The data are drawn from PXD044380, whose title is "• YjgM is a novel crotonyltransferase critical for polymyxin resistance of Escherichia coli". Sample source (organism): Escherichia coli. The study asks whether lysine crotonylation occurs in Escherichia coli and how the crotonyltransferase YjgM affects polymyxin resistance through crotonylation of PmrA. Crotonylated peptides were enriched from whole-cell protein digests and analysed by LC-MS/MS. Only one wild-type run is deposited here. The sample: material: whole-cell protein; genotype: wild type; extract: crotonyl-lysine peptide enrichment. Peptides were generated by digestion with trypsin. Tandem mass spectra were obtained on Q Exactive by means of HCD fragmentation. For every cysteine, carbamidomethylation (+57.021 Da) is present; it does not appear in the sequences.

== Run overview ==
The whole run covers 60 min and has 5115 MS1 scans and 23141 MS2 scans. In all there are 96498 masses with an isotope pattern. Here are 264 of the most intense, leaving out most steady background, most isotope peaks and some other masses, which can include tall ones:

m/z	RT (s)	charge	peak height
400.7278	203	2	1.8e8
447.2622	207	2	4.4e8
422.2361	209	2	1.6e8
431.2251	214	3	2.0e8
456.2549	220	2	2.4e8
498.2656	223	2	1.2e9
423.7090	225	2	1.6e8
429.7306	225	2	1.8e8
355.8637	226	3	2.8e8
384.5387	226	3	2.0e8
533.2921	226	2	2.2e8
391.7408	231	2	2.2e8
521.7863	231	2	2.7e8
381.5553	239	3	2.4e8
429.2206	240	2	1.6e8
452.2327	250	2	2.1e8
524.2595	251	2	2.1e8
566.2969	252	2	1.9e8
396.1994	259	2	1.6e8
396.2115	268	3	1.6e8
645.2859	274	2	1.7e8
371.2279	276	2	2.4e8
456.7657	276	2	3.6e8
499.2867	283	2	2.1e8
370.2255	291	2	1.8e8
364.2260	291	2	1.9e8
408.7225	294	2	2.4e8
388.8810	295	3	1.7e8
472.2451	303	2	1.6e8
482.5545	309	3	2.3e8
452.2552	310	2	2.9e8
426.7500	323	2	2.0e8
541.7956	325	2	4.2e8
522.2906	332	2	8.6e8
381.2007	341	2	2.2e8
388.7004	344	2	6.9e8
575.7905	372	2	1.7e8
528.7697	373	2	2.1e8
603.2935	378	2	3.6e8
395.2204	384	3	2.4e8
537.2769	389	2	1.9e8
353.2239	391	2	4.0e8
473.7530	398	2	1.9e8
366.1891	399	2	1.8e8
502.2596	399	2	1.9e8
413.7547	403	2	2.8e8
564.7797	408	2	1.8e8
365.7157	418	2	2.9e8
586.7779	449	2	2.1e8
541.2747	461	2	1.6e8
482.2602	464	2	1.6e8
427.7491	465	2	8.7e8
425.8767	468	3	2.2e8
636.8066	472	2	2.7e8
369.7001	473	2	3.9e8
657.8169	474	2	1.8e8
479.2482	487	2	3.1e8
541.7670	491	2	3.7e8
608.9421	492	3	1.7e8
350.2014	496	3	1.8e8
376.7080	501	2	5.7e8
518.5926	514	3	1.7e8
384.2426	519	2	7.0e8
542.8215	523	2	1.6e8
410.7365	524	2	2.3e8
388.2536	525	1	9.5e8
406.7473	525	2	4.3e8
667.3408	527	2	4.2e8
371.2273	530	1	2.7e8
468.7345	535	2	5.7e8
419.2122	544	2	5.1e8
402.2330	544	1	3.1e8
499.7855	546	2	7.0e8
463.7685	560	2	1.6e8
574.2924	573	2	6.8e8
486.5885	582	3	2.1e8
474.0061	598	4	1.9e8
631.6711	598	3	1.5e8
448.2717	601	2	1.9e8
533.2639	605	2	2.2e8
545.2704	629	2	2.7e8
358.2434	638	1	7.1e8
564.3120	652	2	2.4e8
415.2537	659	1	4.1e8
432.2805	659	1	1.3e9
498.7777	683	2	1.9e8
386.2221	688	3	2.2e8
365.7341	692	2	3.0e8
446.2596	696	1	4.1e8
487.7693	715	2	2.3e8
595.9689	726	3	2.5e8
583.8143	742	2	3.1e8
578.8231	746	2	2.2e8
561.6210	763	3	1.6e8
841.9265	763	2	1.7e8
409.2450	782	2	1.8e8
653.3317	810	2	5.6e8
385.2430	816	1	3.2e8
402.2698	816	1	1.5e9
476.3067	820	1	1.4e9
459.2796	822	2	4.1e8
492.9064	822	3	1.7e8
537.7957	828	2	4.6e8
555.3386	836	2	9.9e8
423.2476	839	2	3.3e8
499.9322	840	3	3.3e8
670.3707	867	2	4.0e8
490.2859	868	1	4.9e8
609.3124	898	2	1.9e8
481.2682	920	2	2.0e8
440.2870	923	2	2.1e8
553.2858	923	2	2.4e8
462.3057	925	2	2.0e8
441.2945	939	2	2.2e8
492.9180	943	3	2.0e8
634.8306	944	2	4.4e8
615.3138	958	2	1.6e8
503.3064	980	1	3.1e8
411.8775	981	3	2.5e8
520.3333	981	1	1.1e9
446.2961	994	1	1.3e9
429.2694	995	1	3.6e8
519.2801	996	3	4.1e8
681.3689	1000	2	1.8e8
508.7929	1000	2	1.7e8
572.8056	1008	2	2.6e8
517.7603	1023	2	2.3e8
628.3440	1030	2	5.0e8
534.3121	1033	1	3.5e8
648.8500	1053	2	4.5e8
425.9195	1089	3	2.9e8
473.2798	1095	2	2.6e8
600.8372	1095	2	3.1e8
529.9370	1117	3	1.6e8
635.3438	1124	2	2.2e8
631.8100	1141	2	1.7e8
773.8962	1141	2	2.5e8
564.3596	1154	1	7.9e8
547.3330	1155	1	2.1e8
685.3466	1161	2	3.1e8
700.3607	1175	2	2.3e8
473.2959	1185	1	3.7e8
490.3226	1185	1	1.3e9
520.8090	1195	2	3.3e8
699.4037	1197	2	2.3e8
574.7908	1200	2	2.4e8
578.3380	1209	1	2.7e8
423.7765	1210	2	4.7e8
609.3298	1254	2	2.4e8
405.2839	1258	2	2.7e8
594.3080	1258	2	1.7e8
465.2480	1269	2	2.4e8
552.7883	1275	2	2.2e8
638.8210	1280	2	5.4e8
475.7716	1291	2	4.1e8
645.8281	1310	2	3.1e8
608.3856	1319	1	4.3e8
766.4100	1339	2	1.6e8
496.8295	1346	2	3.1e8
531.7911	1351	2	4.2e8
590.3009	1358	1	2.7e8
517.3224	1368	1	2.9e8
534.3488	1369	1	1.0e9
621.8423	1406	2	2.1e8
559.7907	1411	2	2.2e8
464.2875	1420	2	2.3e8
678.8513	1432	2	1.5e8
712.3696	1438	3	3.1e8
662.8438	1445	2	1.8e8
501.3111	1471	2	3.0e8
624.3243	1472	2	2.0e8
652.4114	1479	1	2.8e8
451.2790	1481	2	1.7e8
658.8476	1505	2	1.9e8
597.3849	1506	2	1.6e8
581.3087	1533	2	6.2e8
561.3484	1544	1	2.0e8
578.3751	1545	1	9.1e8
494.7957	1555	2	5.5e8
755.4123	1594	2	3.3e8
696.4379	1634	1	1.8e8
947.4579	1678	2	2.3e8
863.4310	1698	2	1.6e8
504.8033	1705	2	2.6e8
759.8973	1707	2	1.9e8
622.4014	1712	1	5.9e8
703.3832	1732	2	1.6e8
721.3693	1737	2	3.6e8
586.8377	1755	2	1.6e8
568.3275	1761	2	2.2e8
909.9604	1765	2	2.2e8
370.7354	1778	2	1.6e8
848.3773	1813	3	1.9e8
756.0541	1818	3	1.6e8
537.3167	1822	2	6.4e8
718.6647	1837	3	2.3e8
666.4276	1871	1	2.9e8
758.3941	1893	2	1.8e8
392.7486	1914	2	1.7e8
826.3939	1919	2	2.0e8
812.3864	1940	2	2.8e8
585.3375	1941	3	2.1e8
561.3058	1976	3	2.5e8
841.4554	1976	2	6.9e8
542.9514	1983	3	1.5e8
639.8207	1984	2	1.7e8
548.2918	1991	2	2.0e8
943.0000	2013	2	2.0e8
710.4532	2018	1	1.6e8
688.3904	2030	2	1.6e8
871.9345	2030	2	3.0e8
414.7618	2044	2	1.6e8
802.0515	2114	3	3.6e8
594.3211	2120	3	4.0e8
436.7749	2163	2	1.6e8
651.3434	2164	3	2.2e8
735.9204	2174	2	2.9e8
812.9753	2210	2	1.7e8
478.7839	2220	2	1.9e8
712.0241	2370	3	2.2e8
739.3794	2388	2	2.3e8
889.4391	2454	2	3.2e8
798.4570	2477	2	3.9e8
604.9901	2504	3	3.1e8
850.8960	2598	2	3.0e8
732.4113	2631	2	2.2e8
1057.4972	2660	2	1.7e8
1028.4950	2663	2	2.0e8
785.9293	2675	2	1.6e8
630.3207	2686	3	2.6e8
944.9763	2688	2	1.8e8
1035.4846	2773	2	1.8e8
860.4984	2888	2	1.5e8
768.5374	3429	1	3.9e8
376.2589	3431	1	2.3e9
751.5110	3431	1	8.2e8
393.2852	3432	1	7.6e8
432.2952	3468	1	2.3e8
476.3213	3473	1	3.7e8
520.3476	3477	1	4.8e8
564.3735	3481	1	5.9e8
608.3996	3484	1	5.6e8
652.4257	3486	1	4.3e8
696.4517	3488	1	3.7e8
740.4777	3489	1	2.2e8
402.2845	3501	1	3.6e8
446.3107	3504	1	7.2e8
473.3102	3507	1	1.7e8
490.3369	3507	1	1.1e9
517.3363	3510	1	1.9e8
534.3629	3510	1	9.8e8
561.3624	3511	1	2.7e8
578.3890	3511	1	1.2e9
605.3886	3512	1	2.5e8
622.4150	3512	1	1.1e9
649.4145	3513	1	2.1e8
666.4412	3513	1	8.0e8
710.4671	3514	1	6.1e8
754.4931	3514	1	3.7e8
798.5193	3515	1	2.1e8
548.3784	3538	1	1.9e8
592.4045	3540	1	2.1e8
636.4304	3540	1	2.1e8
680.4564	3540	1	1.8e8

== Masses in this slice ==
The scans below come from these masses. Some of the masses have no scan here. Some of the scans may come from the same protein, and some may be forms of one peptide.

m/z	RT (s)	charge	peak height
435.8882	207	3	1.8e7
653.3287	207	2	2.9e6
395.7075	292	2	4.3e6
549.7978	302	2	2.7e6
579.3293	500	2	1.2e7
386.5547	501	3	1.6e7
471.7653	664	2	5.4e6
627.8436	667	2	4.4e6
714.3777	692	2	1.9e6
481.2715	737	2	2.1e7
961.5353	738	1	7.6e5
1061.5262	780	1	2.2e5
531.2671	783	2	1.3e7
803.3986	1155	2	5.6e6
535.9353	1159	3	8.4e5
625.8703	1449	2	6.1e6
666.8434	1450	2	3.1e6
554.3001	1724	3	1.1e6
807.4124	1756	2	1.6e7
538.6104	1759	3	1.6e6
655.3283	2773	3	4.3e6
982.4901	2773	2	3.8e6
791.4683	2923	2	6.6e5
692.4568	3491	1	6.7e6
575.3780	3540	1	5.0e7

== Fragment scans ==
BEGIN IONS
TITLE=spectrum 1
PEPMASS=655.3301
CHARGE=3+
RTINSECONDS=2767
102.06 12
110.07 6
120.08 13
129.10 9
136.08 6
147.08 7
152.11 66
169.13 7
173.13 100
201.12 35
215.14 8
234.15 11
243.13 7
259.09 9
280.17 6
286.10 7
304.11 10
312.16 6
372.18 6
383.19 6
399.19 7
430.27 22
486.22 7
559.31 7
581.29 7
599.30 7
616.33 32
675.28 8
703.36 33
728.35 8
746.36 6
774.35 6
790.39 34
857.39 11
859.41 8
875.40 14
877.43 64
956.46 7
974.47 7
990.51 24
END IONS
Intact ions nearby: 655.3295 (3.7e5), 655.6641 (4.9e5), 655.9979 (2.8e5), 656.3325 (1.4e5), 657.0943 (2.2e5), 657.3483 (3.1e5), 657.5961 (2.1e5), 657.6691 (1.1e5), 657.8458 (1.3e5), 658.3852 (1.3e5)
Ion assignments:
imm(E): 102.06
y1-H2O: 129.10
a2: 173.13
b2: 201.12
int(TL): 215.14
y2: 234.15
int(LE): 243.13
int(EE): 259.09
int(SDT-H2O): 286.10
int(SDT): 304.11
int(LEE): 372.18
int(GEK(cr)): 383.19
y3: 430.27
b5-H2O: 486.22
y4: 559.31
b6-H2O: 599.30
y5: 616.33
y6: 703.36
b7-H2O: 728.35
b7: 746.36
y7: 790.39
b8-H2O: 857.39
y8-H2O: 859.41
b8: 875.40
y8: 877.43
b9-H2O: 956.46
b9: 974.47
y9: 990.51
Candidates, best first: {"SLSDTLEEVLSSSGEK(cr)SK": "99%"}
From: Uncharacterized protein YqjD (yqjD, P64583)

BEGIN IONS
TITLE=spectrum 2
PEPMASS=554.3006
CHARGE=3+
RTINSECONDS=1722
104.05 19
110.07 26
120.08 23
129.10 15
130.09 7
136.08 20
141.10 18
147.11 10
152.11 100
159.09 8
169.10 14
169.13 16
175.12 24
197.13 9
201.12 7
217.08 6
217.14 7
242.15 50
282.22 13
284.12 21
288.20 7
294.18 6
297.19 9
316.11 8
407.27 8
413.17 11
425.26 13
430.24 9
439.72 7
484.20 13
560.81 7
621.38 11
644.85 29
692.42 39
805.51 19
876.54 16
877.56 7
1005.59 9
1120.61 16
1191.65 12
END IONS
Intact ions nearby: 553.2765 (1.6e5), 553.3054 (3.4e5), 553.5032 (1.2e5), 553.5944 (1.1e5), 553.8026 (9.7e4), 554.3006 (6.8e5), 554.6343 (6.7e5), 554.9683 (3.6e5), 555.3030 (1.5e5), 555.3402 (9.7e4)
Ion assignments:
imm(M): 104.05
imm(H): 110.07
int(PA-CO): 141.10
int(PA): 169.10
y1: 175.12
b3: 242.15
int(PAD): 284.12
y2: 288.20
int(ADE): 316.11
int(PADE): 413.17
y3: 425.26
int(PADEA): 484.20
y9++: 560.81
y4: 621.38
y11++: 644.85
y5: 692.42
y6: 805.51
y7: 876.54
y8: 1005.59
y9: 1120.61
y10: 1191.65
Candidates, best first: {"AGLMPADEAIAK(cr)HLR": "99%"}
From: GTPase Der (der, P0A6P6)

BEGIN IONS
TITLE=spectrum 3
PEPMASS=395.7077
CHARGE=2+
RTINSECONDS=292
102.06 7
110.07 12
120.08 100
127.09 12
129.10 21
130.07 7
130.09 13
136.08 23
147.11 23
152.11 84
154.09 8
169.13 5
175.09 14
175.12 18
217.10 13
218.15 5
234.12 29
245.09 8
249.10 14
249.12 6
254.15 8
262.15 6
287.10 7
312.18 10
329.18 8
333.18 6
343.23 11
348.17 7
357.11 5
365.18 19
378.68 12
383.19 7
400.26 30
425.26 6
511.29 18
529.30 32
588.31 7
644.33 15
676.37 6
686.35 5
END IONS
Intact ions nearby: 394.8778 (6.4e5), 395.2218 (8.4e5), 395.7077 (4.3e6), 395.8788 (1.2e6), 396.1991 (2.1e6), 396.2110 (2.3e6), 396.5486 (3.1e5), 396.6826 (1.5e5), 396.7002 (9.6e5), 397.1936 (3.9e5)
Ion assignments: no ion series assigned
Candidates, best first: none found

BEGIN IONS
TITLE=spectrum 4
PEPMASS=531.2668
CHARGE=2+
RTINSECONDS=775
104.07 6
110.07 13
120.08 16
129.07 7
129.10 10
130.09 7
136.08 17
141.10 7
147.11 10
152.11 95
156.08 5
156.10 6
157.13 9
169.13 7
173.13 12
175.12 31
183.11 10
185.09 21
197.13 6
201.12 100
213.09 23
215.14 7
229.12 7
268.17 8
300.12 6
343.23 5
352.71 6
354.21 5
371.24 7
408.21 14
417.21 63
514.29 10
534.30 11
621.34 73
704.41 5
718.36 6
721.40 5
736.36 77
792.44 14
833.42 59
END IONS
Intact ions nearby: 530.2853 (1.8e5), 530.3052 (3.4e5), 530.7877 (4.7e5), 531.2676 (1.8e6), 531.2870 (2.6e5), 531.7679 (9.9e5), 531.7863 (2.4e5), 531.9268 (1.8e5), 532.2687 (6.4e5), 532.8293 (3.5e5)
Ion assignments:
imm(Y): 136.08
y1: 175.12
int(PD-CO): 185.09
a2: 201.12
int(PD): 213.09
b2: 229.12
int(PDS): 300.12
y2-NH3: 354.21
y2: 371.24
y6-H2O++: 408.21
y6++: 417.21
y3: 534.30
y4: 621.34
y5-H2O: 718.36
y5: 736.36
y6: 833.42
Candidates, best first: {"DLPDSYK(cr)R": "99%"}
From: GTPase Der (der, P0A6P6)

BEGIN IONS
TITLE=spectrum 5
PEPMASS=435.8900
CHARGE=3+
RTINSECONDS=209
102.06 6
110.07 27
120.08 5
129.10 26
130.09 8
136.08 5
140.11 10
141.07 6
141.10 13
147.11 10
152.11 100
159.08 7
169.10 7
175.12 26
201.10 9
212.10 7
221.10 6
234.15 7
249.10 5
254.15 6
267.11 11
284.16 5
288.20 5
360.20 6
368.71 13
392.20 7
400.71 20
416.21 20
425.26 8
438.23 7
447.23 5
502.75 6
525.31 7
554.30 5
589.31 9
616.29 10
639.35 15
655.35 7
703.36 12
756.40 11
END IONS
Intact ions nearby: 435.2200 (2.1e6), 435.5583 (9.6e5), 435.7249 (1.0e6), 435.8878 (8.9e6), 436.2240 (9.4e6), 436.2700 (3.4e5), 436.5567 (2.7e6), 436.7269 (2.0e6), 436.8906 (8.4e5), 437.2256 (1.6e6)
Ion assignments:
imm(E): 102.06
imm(H): 110.07
y1: 175.12
b2: 284.16
y2: 288.20
y3: 425.26
y7-H2O++: 438.23
y7++: 447.23
y8-H2O++: 502.75
y4: 554.30
y5: 655.35
y6: 756.40
Candidates, best first: {"SK(cr)EHTTEHLR": "99%"}
From: Uncharacterized protein YqjD (yqjD, P64583)

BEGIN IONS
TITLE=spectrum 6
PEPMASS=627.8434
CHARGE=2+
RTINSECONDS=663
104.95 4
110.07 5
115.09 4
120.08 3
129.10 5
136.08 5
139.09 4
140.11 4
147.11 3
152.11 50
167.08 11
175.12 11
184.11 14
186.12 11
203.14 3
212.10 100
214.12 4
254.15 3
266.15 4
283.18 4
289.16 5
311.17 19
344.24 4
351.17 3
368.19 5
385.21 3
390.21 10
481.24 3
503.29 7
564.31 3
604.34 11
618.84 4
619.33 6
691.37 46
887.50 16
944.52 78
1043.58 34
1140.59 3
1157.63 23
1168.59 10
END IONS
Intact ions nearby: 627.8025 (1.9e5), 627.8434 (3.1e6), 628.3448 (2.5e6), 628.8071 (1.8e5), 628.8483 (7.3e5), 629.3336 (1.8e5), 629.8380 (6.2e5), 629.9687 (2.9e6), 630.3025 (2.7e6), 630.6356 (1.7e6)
Ion assignments:
y1: 175.12
a2: 184.11
int(NV-CO): 186.12
b2: 212.10
int(NV): 214.12
int(GK(cr)): 254.15
a3: 283.18
y2: 289.16
b3: 311.17
b4-NH3: 351.17
b4: 368.19
y3: 390.21
y4: 503.29
b5: 564.31
y5: 604.34
parent-H2O++: 618.84
parent-NH3++: 619.33
y6: 691.37
y7: 887.50
y8: 944.52
y9: 1043.58
y10: 1157.63
Candidates, best first: {"PNVGK(cr)STLTNR": "90%"}
From: GTPase Der (der, P0A6P6)

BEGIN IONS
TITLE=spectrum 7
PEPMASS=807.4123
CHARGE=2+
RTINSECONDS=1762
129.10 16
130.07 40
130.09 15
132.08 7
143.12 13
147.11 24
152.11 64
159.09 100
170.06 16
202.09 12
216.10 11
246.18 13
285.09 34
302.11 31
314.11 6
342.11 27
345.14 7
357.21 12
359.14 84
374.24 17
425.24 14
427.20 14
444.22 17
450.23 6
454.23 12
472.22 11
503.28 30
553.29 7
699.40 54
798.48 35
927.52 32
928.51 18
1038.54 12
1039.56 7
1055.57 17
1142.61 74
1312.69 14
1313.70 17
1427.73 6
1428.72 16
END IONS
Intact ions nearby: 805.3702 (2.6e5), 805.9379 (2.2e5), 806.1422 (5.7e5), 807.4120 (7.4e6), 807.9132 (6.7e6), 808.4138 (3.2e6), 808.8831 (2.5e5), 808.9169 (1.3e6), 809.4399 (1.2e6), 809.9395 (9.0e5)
Ion assignments:
y1-H2O: 129.10
y1-NH3: 130.09
y1: 147.11
imm(W): 159.09
int(SQ): 216.10
y2: 246.18
b2: 302.11
int(SQE): 345.14
y3-NH3: 357.21
b3: 359.14
y3: 374.24
int(EVK(cr)): 425.24
a4: 444.22
int(K(cr)EQ): 454.23
b4: 472.22
y4: 503.28
y5: 699.40
y6: 798.48
y7: 927.52
y8-NH3: 1038.54
y8: 1055.57
y9: 1142.61
y12: 1427.73
Candidates, best first: {"WDGLSQEVK(cr)EQVK": "99%"}
From: GTPase Der (der, P0A6P6)

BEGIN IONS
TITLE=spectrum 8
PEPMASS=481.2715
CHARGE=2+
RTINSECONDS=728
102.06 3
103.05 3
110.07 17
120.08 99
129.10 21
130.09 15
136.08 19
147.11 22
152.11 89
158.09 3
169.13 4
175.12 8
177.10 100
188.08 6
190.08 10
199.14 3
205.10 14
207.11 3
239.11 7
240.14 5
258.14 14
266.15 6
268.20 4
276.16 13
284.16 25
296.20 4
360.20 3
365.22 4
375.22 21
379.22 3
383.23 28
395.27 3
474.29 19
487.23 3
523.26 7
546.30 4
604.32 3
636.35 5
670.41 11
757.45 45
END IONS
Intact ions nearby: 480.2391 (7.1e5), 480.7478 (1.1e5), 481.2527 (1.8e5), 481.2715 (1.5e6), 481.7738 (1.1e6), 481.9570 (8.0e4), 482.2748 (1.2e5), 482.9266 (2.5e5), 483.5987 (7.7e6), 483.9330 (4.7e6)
Ion assignments:
imm(E): 102.06
imm(F): 120.08
y1-H2O: 129.10
y1-NH3: 130.09
y1: 147.11
a2: 177.10
int(VV): 199.14
b2: 205.10
y2-H2O: 258.14
int(SK(cr)-H2O): 266.15
int(K(cr)V-CO): 268.20
y2: 276.16
int(SK(cr)): 284.16
int(K(cr)V): 296.20
int(SK(cr)V-H2O): 365.22
y3: 375.22
y6++: 379.22
int(SK(cr)V): 383.23
int(K(cr)VV): 395.27
y4: 474.29
y5: 670.41
y6: 757.45
Candidates, best first: {"GFSK(cr)VVEK": "99%"}
From: PEP-dependent dihydroxyacetone kinase, ADP-binding subunit DhaL (dhaL, P76014)

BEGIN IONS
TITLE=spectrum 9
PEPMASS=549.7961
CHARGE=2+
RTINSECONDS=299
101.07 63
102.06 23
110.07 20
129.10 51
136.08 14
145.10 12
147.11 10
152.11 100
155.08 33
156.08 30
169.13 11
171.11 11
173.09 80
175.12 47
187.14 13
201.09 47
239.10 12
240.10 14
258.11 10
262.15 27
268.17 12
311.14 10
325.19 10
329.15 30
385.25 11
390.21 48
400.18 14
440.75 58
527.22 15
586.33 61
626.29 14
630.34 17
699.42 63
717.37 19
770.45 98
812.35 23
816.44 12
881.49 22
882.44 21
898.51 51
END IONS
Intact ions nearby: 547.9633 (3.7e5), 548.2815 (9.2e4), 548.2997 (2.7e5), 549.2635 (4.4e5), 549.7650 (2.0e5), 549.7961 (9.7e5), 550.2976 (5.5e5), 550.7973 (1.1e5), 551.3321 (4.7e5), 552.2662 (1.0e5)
Ion assignments:
imm(Q): 101.07
imm(E): 102.06
a2: 173.09
y1: 175.12
b2: 201.09
int(EQ-H2O): 240.10
int(EQ): 258.11
y2: 262.15
b3-H2O: 311.14
int(K(cr)Q): 325.19
b3: 329.15
y3: 390.21
b4: 400.18
y7-H2O++: 440.75
y4: 586.33
y5: 699.42
y6: 770.45
y7: 898.51
Candidates, best first: {"AEQALK(cr)QSR": "90%"}
From: Uncharacterized protein YqjD (yqjD, P64583)

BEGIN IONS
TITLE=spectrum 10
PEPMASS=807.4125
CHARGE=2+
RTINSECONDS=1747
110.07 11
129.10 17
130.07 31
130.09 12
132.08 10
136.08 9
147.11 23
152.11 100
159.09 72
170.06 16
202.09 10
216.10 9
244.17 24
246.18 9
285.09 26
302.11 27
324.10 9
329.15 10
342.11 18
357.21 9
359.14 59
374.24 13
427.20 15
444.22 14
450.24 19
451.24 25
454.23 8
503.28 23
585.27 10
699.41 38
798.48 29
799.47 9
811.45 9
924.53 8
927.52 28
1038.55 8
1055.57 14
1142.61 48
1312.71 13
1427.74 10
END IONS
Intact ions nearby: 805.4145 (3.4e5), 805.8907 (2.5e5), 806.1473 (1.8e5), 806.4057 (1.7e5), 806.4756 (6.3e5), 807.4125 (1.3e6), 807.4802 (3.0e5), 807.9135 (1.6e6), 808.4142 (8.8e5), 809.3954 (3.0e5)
Same precursor as scan 7 and at about the same time. Shared peaks include scan 7's y3, y4, y5, y6, y7, y8, y9 and y12.
Ion assignments:
y1-H2O: 129.10
y1-NH3: 130.09
y1: 147.11
imm(W): 159.09
int(SQ): 216.10
y2: 246.18
b2: 302.11
y3-NH3: 357.21
b3: 359.14
y3: 374.24
int(K(cr)EQ): 454.23
y4: 503.28
y5: 699.41
y6: 798.48
y7: 927.52
y8-NH3: 1038.55
y8: 1055.57
y9: 1142.61
y11: 1312.71
y12: 1427.74
Candidates, best first: {"WDGLSQEVK(cr)EQVK": "99%"}
From: GTPase Der (der, P0A6P6)

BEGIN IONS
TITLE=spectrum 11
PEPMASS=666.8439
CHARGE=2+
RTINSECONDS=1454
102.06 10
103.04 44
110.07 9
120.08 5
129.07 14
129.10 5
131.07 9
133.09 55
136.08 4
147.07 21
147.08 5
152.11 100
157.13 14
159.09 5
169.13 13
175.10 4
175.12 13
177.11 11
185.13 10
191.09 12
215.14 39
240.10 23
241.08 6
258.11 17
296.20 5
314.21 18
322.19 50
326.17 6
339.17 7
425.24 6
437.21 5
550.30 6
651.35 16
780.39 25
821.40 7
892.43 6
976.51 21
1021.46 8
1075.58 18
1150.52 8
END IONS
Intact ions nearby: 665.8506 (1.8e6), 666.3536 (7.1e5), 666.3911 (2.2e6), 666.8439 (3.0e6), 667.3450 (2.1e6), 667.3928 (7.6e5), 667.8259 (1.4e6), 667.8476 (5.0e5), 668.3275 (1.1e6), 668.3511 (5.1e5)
Ion assignments:
a1: 102.06
imm(F): 120.08
y1: 175.12
b2-H2O: 240.10
b2-NH3: 241.08
b2: 258.11
y2: 322.19
b3-H2O: 339.17
int(VK(cr)E): 425.24
y3: 437.21
y4: 550.30
y5: 651.35
y6: 780.39
y7: 976.51
y8: 1075.58
Candidates, best first: {"EQVK(cr)ETLDFR": "99%"}
From: GTPase Der (der, P0A6P6)

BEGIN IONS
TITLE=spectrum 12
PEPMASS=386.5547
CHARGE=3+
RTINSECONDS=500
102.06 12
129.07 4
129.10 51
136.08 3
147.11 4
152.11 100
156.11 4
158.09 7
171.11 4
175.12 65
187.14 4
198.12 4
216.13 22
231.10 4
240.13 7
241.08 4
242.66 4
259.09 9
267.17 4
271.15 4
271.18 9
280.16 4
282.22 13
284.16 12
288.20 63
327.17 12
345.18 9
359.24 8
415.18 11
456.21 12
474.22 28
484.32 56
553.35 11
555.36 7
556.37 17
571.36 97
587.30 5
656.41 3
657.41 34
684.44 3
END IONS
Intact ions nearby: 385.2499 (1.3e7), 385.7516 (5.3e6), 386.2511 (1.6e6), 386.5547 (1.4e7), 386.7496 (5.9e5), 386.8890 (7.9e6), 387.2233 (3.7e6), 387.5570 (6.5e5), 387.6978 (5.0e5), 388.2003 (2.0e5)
Ion assignments:
imm(E): 102.06
y1-NH3: 158.09
y1: 175.12
b2-H2O: 198.12
b2: 216.13
int(EE-CO): 231.10
int(EE-H2O): 241.08
y3++: 242.66
int(EE): 259.09
y2-NH3: 271.18
int(SK(cr)): 284.16
y2: 288.20
b3-H2O: 327.17
b3: 345.18
b4-H2O: 456.21
b4: 474.22
y3: 484.32
y4-H2O: 553.35
y4: 571.36
b5: 587.30
y5: 684.44
Candidates, best first: {"SKEELSK(cr)IR": "99%"}
From: Uncharacterized protein YqjD (yqjD, P64583)

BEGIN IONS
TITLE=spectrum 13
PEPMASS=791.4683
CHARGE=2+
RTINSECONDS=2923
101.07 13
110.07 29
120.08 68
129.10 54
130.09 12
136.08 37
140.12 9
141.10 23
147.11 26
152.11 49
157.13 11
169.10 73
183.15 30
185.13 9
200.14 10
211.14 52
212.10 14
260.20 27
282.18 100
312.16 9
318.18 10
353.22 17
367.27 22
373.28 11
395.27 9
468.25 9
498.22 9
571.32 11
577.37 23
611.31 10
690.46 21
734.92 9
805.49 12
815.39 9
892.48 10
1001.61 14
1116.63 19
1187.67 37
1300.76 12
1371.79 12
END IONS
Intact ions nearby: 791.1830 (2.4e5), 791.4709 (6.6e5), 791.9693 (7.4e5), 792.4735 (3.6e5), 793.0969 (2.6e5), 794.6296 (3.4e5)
Ion assignments:
imm(F): 120.08
y1-H2O: 129.10
y1-NH3: 130.09
int(PA-CO): 141.10
y1: 147.11
int(AI-CO): 157.13
int(PA): 169.10
a2: 183.15
int(AI): 185.13
b2: 211.14
y2: 260.20
b3: 282.18
int(DK(cr)): 312.16
int(IGF): 318.18
int(PAIA): 353.22
a4: 367.27
y3: 373.28
b4: 395.27
int(PAIAD): 468.25
int(ADK(cr)D): 498.22
y5: 577.37
y6: 690.46
y13++: 734.92
y7: 805.49
b8: 892.48
y8: 1001.61
y9: 1116.63
y10: 1187.67
y11: 1300.76
y12: 1371.79
Candidates, best first: {"LPAIADK(cr)DIGFILK": "99%"}
From: PEP-dependent dihydroxyacetone kinase, ADP-binding subunit DhaL (dhaL, P76014)

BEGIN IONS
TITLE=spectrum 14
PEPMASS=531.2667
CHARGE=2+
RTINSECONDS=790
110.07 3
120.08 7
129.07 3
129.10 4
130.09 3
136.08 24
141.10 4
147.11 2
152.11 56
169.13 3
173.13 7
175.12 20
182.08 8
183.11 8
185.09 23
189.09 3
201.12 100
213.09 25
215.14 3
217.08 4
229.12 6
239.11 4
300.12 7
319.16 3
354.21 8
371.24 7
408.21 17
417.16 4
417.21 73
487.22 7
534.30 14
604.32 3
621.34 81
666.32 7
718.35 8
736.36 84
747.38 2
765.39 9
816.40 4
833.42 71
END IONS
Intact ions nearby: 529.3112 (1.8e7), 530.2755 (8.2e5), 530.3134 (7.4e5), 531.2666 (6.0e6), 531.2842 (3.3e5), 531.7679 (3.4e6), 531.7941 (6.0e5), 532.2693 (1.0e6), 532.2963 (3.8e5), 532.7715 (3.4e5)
Same precursor as scan 4 and at about the same time. Shared peaks include that scan's b2, y1, y2, y3, y4, y5, y6 and y6++.
Ion assignments:
imm(Y): 136.08
y1: 175.12
int(PD-CO): 185.09
a2: 201.12
int(PD): 213.09
b2: 229.12
int(PDS): 300.12
y2-NH3: 354.21
y2: 371.24
y6-H2O++: 408.21
y6++: 417.21
y3: 534.30
y4: 621.34
y5-H2O: 718.35
y5: 736.36
y6: 833.42
Candidates, best first: {"DLPDSYK(cr)R": "99%"}
From: GTPase Der (der, P0A6P6)

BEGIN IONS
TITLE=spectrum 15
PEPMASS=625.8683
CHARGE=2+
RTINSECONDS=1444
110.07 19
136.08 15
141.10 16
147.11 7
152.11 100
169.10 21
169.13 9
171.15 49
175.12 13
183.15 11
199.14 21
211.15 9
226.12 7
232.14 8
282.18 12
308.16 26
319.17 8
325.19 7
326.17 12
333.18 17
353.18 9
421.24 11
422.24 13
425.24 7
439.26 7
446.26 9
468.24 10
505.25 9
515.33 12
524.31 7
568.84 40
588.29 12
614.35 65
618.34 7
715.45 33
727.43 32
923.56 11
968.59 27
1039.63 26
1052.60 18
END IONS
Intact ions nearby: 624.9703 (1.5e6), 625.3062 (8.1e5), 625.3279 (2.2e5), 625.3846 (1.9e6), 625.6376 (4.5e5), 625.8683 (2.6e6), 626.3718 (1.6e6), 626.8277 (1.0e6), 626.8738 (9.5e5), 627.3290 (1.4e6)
Ion assignments:
y1: 147.11
a2: 171.15
b2: 199.14
int(LPA): 282.18
y3: 333.18
int(EK(cr)L-H2O): 421.24
int(VEK(cr)): 425.24
int(EK(cr)L): 439.26
y4: 446.26
int(PAIAD): 468.24
b4: 524.31
y6: 614.35
y7: 727.43
y8: 923.56
y9: 1052.60
Candidates, best first: {"VVEK(cr)LPAIADK": "90%"}
From: PEP-dependent dihydroxyacetone kinase, ADP-binding subunit DhaL (dhaL, P76014)

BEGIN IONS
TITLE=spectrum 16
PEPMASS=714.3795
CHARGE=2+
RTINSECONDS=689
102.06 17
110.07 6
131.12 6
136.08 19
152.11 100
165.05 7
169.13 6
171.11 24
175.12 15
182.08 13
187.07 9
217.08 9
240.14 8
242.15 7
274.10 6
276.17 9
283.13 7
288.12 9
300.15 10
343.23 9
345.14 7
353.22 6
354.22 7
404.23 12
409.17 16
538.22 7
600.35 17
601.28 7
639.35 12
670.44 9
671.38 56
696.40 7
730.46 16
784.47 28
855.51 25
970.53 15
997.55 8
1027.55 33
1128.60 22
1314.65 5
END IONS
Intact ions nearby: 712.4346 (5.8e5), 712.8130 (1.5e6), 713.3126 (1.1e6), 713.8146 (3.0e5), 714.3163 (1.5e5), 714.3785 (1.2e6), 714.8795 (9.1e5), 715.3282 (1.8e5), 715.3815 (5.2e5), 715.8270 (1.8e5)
Ion assignments:
imm(E): 102.06
b2: 171.11
y1: 175.12
int(GE): 187.07
int(TGD): 274.10
y2: 276.17
int(GET): 288.12
b3: 300.15
int(GETG): 345.14
y3: 404.23
y4: 600.35
y5: 671.38
y6: 784.47
y7: 855.51
y8: 970.53
y9: 1027.55
y10: 1128.60
Candidates, best first: {"LGETGDAIAK(cr)QTR": "99%"}
From: Uncharacterized protein YqjD (yqjD, P64583)

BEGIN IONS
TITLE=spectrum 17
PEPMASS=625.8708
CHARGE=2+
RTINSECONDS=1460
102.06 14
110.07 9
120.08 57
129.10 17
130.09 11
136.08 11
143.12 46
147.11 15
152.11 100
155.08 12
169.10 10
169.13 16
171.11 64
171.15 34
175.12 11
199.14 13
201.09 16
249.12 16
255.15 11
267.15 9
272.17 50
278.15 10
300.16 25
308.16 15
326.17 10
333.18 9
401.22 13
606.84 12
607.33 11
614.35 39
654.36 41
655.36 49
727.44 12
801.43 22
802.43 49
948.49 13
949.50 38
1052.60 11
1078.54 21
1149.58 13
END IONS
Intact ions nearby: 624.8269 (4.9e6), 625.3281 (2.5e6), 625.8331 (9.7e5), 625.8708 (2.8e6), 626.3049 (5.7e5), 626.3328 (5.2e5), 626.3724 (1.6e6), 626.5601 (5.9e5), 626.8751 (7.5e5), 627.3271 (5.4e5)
Same precursor as scan 15 and at about the same time. Shared peaks include scan 15's b2, y1, y3, y6, y7 and y9.
Ion assignments:
imm(E): 102.06
y1-H2O: 129.10
y1-NH3: 130.09
y1: 147.11
a2: 171.15
b2: 199.14
y3: 333.18
y6: 614.35
y7: 727.44
y9: 1052.60
Candidates, best first: {"VVEK(cr)LPAIADK": "99%"}
From: PEP-dependent dihydroxyacetone kinase, ADP-binding subunit DhaL (dhaL, P76014)

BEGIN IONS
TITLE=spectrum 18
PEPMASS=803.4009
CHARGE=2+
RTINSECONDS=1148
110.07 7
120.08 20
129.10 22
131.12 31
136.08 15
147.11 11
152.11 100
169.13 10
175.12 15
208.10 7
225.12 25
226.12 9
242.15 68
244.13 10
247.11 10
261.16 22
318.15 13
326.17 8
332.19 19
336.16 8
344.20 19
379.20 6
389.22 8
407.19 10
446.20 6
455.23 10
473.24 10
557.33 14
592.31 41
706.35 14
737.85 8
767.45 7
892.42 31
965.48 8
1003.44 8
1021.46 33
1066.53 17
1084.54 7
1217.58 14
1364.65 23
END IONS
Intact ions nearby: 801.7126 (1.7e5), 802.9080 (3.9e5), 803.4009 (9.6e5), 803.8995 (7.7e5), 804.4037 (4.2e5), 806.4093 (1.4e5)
Ion assignments:
imm(F): 120.08
y1-H2O: 129.10
imm(Y): 136.08
y1: 147.11
b2-NH3: 225.12
b2: 242.15
y2-NH3: 244.13
y2: 261.16
int(K(cr)E): 326.17
y3: 332.19
int(FK(cr)): 344.20
b3: 389.22
int(FK(cr)E-H2O): 455.23
int(FK(cr)E): 473.24
y5: 592.31
y6: 706.35
y12-H2O++: 737.85
y8: 892.42
y9-H2O: 1003.44
y9: 1021.46
y10: 1217.58
y11: 1364.65
Candidates, best first: {"IQFK(cr)EGENPYANK": "99%"}
From: GTPase Der (der, P0A6P6)

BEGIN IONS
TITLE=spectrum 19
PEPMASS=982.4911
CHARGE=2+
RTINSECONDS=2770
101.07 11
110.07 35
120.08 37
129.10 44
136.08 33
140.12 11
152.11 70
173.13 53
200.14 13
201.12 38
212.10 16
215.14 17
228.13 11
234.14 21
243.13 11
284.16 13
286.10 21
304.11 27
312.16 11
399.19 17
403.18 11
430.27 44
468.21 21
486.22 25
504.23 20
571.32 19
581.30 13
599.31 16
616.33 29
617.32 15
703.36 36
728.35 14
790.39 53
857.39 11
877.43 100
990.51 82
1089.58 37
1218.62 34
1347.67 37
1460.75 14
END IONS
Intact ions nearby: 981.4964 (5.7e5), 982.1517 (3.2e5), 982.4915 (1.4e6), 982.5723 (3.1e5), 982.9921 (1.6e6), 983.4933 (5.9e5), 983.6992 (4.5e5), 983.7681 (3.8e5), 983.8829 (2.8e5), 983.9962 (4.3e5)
The same neutral mass as scan 1, in a different charge state and at about the same time. Shared peaks include that scan's b2, y2, y3, y5, y6, y7, y8 and y9.
Ion assignments:
y1-H2O: 129.10
a2: 173.13
b2: 201.12
int(TL): 215.14
y2: 234.14
int(LE): 243.13
int(K(cr)S): 284.16
int(SDT-H2O): 286.10
int(SDT): 304.11
b4: 403.18
y3: 430.27
b5-H2O: 486.22
b5: 504.23
b6-H2O: 599.31
y5: 616.33
y6: 703.36
b7-H2O: 728.35
y7: 790.39
b8-H2O: 857.39
y8: 877.43
y9: 990.51
y10: 1089.58
y11: 1218.62
y12: 1347.67
y13: 1460.75
Candidates, best first: {"SLSDTLEEVLSSSGEK(cr)SK": "99%"}
From: Uncharacterized protein YqjD (yqjD, P64583)

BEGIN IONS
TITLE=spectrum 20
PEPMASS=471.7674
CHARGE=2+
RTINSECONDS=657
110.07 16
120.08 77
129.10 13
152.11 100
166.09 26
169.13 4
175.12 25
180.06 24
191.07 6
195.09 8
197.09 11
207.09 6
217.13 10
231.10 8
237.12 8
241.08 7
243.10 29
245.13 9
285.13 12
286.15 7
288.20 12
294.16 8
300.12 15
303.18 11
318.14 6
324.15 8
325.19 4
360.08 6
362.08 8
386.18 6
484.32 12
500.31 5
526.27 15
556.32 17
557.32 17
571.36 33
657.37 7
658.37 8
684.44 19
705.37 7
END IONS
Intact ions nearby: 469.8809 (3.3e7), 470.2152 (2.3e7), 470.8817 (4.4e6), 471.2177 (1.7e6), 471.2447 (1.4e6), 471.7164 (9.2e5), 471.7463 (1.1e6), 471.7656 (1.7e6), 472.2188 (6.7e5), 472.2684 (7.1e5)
Relative to scan 12, this peptide measures about 215.12 Da lighter. Recurring here: that scan's y1, y2, y3, y4 and y5.
Ion assignments:
y1: 175.12
a2: 231.10
b2-H2O: 241.08
y2: 288.20
y3: 484.32
y4: 571.36
y5: 684.44
Candidates, best first: {"EELSK(cr)IR": "99%"}
From: Uncharacterized protein YqjD (yqjD, P64583)

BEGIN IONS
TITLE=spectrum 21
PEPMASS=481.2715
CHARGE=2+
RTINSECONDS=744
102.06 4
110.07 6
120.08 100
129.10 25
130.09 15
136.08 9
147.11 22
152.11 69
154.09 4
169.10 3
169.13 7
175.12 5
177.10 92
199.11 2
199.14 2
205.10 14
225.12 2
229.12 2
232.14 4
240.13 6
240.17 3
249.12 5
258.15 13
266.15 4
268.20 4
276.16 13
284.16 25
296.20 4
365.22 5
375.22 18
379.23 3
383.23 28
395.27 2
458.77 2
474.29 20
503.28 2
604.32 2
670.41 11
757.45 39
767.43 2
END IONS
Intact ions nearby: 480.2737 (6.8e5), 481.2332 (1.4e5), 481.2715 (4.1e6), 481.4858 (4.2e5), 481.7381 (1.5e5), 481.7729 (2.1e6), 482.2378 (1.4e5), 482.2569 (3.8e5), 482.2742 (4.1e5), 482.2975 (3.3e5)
The same precursor as scan 8 and at about the same time. The peaks in common include that scan's b2, y1, y2, y3, y4, y5, y6 and y6++.
Ion assignments:
imm(E): 102.06
imm(F): 120.08
y1-H2O: 129.10
y1-NH3: 130.09
y1: 147.11
a2: 177.10
int(VV): 199.14
b2: 205.10
int(VE): 229.12
y2-H2O: 258.15
int(SK(cr)-H2O): 266.15
int(K(cr)V-CO): 268.20
y2: 276.16
int(SK(cr)): 284.16
int(K(cr)V): 296.20
int(SK(cr)V-H2O): 365.22
y3: 375.22
y6++: 379.23
int(SK(cr)V): 383.23
int(K(cr)VV): 395.27
y4: 474.29
y5: 670.41
y6: 757.45
Candidates, best first: {"GFSK(cr)VVEK": "99%"}
From: PEP-dependent dihydroxyacetone kinase, ADP-binding subunit DhaL (dhaL, P76014)

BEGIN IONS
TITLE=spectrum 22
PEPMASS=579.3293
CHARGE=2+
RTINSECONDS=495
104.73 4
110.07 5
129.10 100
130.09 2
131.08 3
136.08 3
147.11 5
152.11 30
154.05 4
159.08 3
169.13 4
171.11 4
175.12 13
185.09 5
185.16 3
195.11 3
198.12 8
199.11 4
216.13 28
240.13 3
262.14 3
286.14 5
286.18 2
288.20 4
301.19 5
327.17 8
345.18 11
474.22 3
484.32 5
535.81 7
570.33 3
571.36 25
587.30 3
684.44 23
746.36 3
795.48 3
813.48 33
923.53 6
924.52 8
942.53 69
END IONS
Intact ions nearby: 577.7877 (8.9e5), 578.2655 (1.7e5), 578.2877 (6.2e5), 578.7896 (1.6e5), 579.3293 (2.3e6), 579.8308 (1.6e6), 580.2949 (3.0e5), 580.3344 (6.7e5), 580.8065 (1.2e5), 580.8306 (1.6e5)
The same neutral mass as scan 12, at another charge and at about the same time. Recurring here: scan 12's b3, b4, b5, y1, y2, y3, y4 and y5.
Ion assignments:
y1: 175.12
b2-H2O: 198.12
b2-NH3: 199.11
b2: 216.13
y2: 288.20
b3-H2O: 327.17
b3: 345.18
b4: 474.22
y3: 484.32
y8++: 535.81
parent-H2O++: 570.33
y4: 571.36
b5: 587.30
y5: 684.44
y6-H2O: 795.48
y6: 813.48
y7-H2O: 924.52
y7: 942.53
Candidates, best first: {"SKEELSK(cr)IR": "99%"}
From: Uncharacterized protein YqjD (yqjD, P64583)

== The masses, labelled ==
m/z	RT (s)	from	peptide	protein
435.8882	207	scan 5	SK(cr)EHTTEHLR	yqjD
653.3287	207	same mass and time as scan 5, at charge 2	SK(cr)EHTTEHLR	yqjD
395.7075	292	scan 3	unassigned	-
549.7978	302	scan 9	AEQALK(cr)QSR	yqjD
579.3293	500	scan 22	SKEELSK(cr)IR	yqjD
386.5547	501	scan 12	SKEELSK(cr)IR	yqjD
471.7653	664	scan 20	EELSK(cr)IR	yqjD
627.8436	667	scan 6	PNVGK(cr)STLTNR	der
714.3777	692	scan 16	LGETGDAIAK(cr)QTR	yqjD
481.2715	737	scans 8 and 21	GFSK(cr)VVEK	dhaL
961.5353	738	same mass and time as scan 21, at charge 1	GFSK(cr)VVEK	dhaL
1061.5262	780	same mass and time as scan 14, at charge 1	DLPDSYK(cr)R	der
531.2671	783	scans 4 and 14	DLPDSYK(cr)R	der
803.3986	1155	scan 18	IQFK(cr)EGENPYANK	der
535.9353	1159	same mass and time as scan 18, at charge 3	IQFK(cr)EGENPYANK	der
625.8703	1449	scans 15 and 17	VVEK(cr)LPAIADK	dhaL
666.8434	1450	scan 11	EQVK(cr)ETLDFR	der
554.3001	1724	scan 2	AGLMPADEAIAK(cr)HLR	der
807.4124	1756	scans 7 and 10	WDGLSQEVK(cr)EQVK	der
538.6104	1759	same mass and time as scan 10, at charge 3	WDGLSQEVK(cr)EQVK	der
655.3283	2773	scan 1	SLSDTLEEVLSSSGEK(cr)SK	yqjD
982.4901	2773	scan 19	SLSDTLEEVLSSSGEK(cr)SK	yqjD
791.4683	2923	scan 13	LPAIADK(cr)DIGFILK	dhaL
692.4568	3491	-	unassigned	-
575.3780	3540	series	likely an ethoxylated polymer, one of a series with steps of C2H4O	-

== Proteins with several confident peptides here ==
- Scans 1, 5, 9, 12, 16, 19, 20 and 22: 6 peptides of Uncharacterized protein YqjD (yqjD, P64583). These scans cover residues 2-11, 16-40, 43-51 and 54-66 of its 101 residues.
- Scans 2, 4, 6, 7, 10, 11, 14 and 18: 6 peptides of GTPase Der (der, P0A6P6). These scans cover residues 93-107, 211-221, 323-341, 429-436 and 455-467 of its 490 residues.
- Scans 8, 13, 15, 17 and 21: 3 peptides of PEP-dependent dihydroxyacetone kinase, ADP-binding subunit DhaL (dhaL, P76014). These scans cover residues 45-66 of its 210 residues.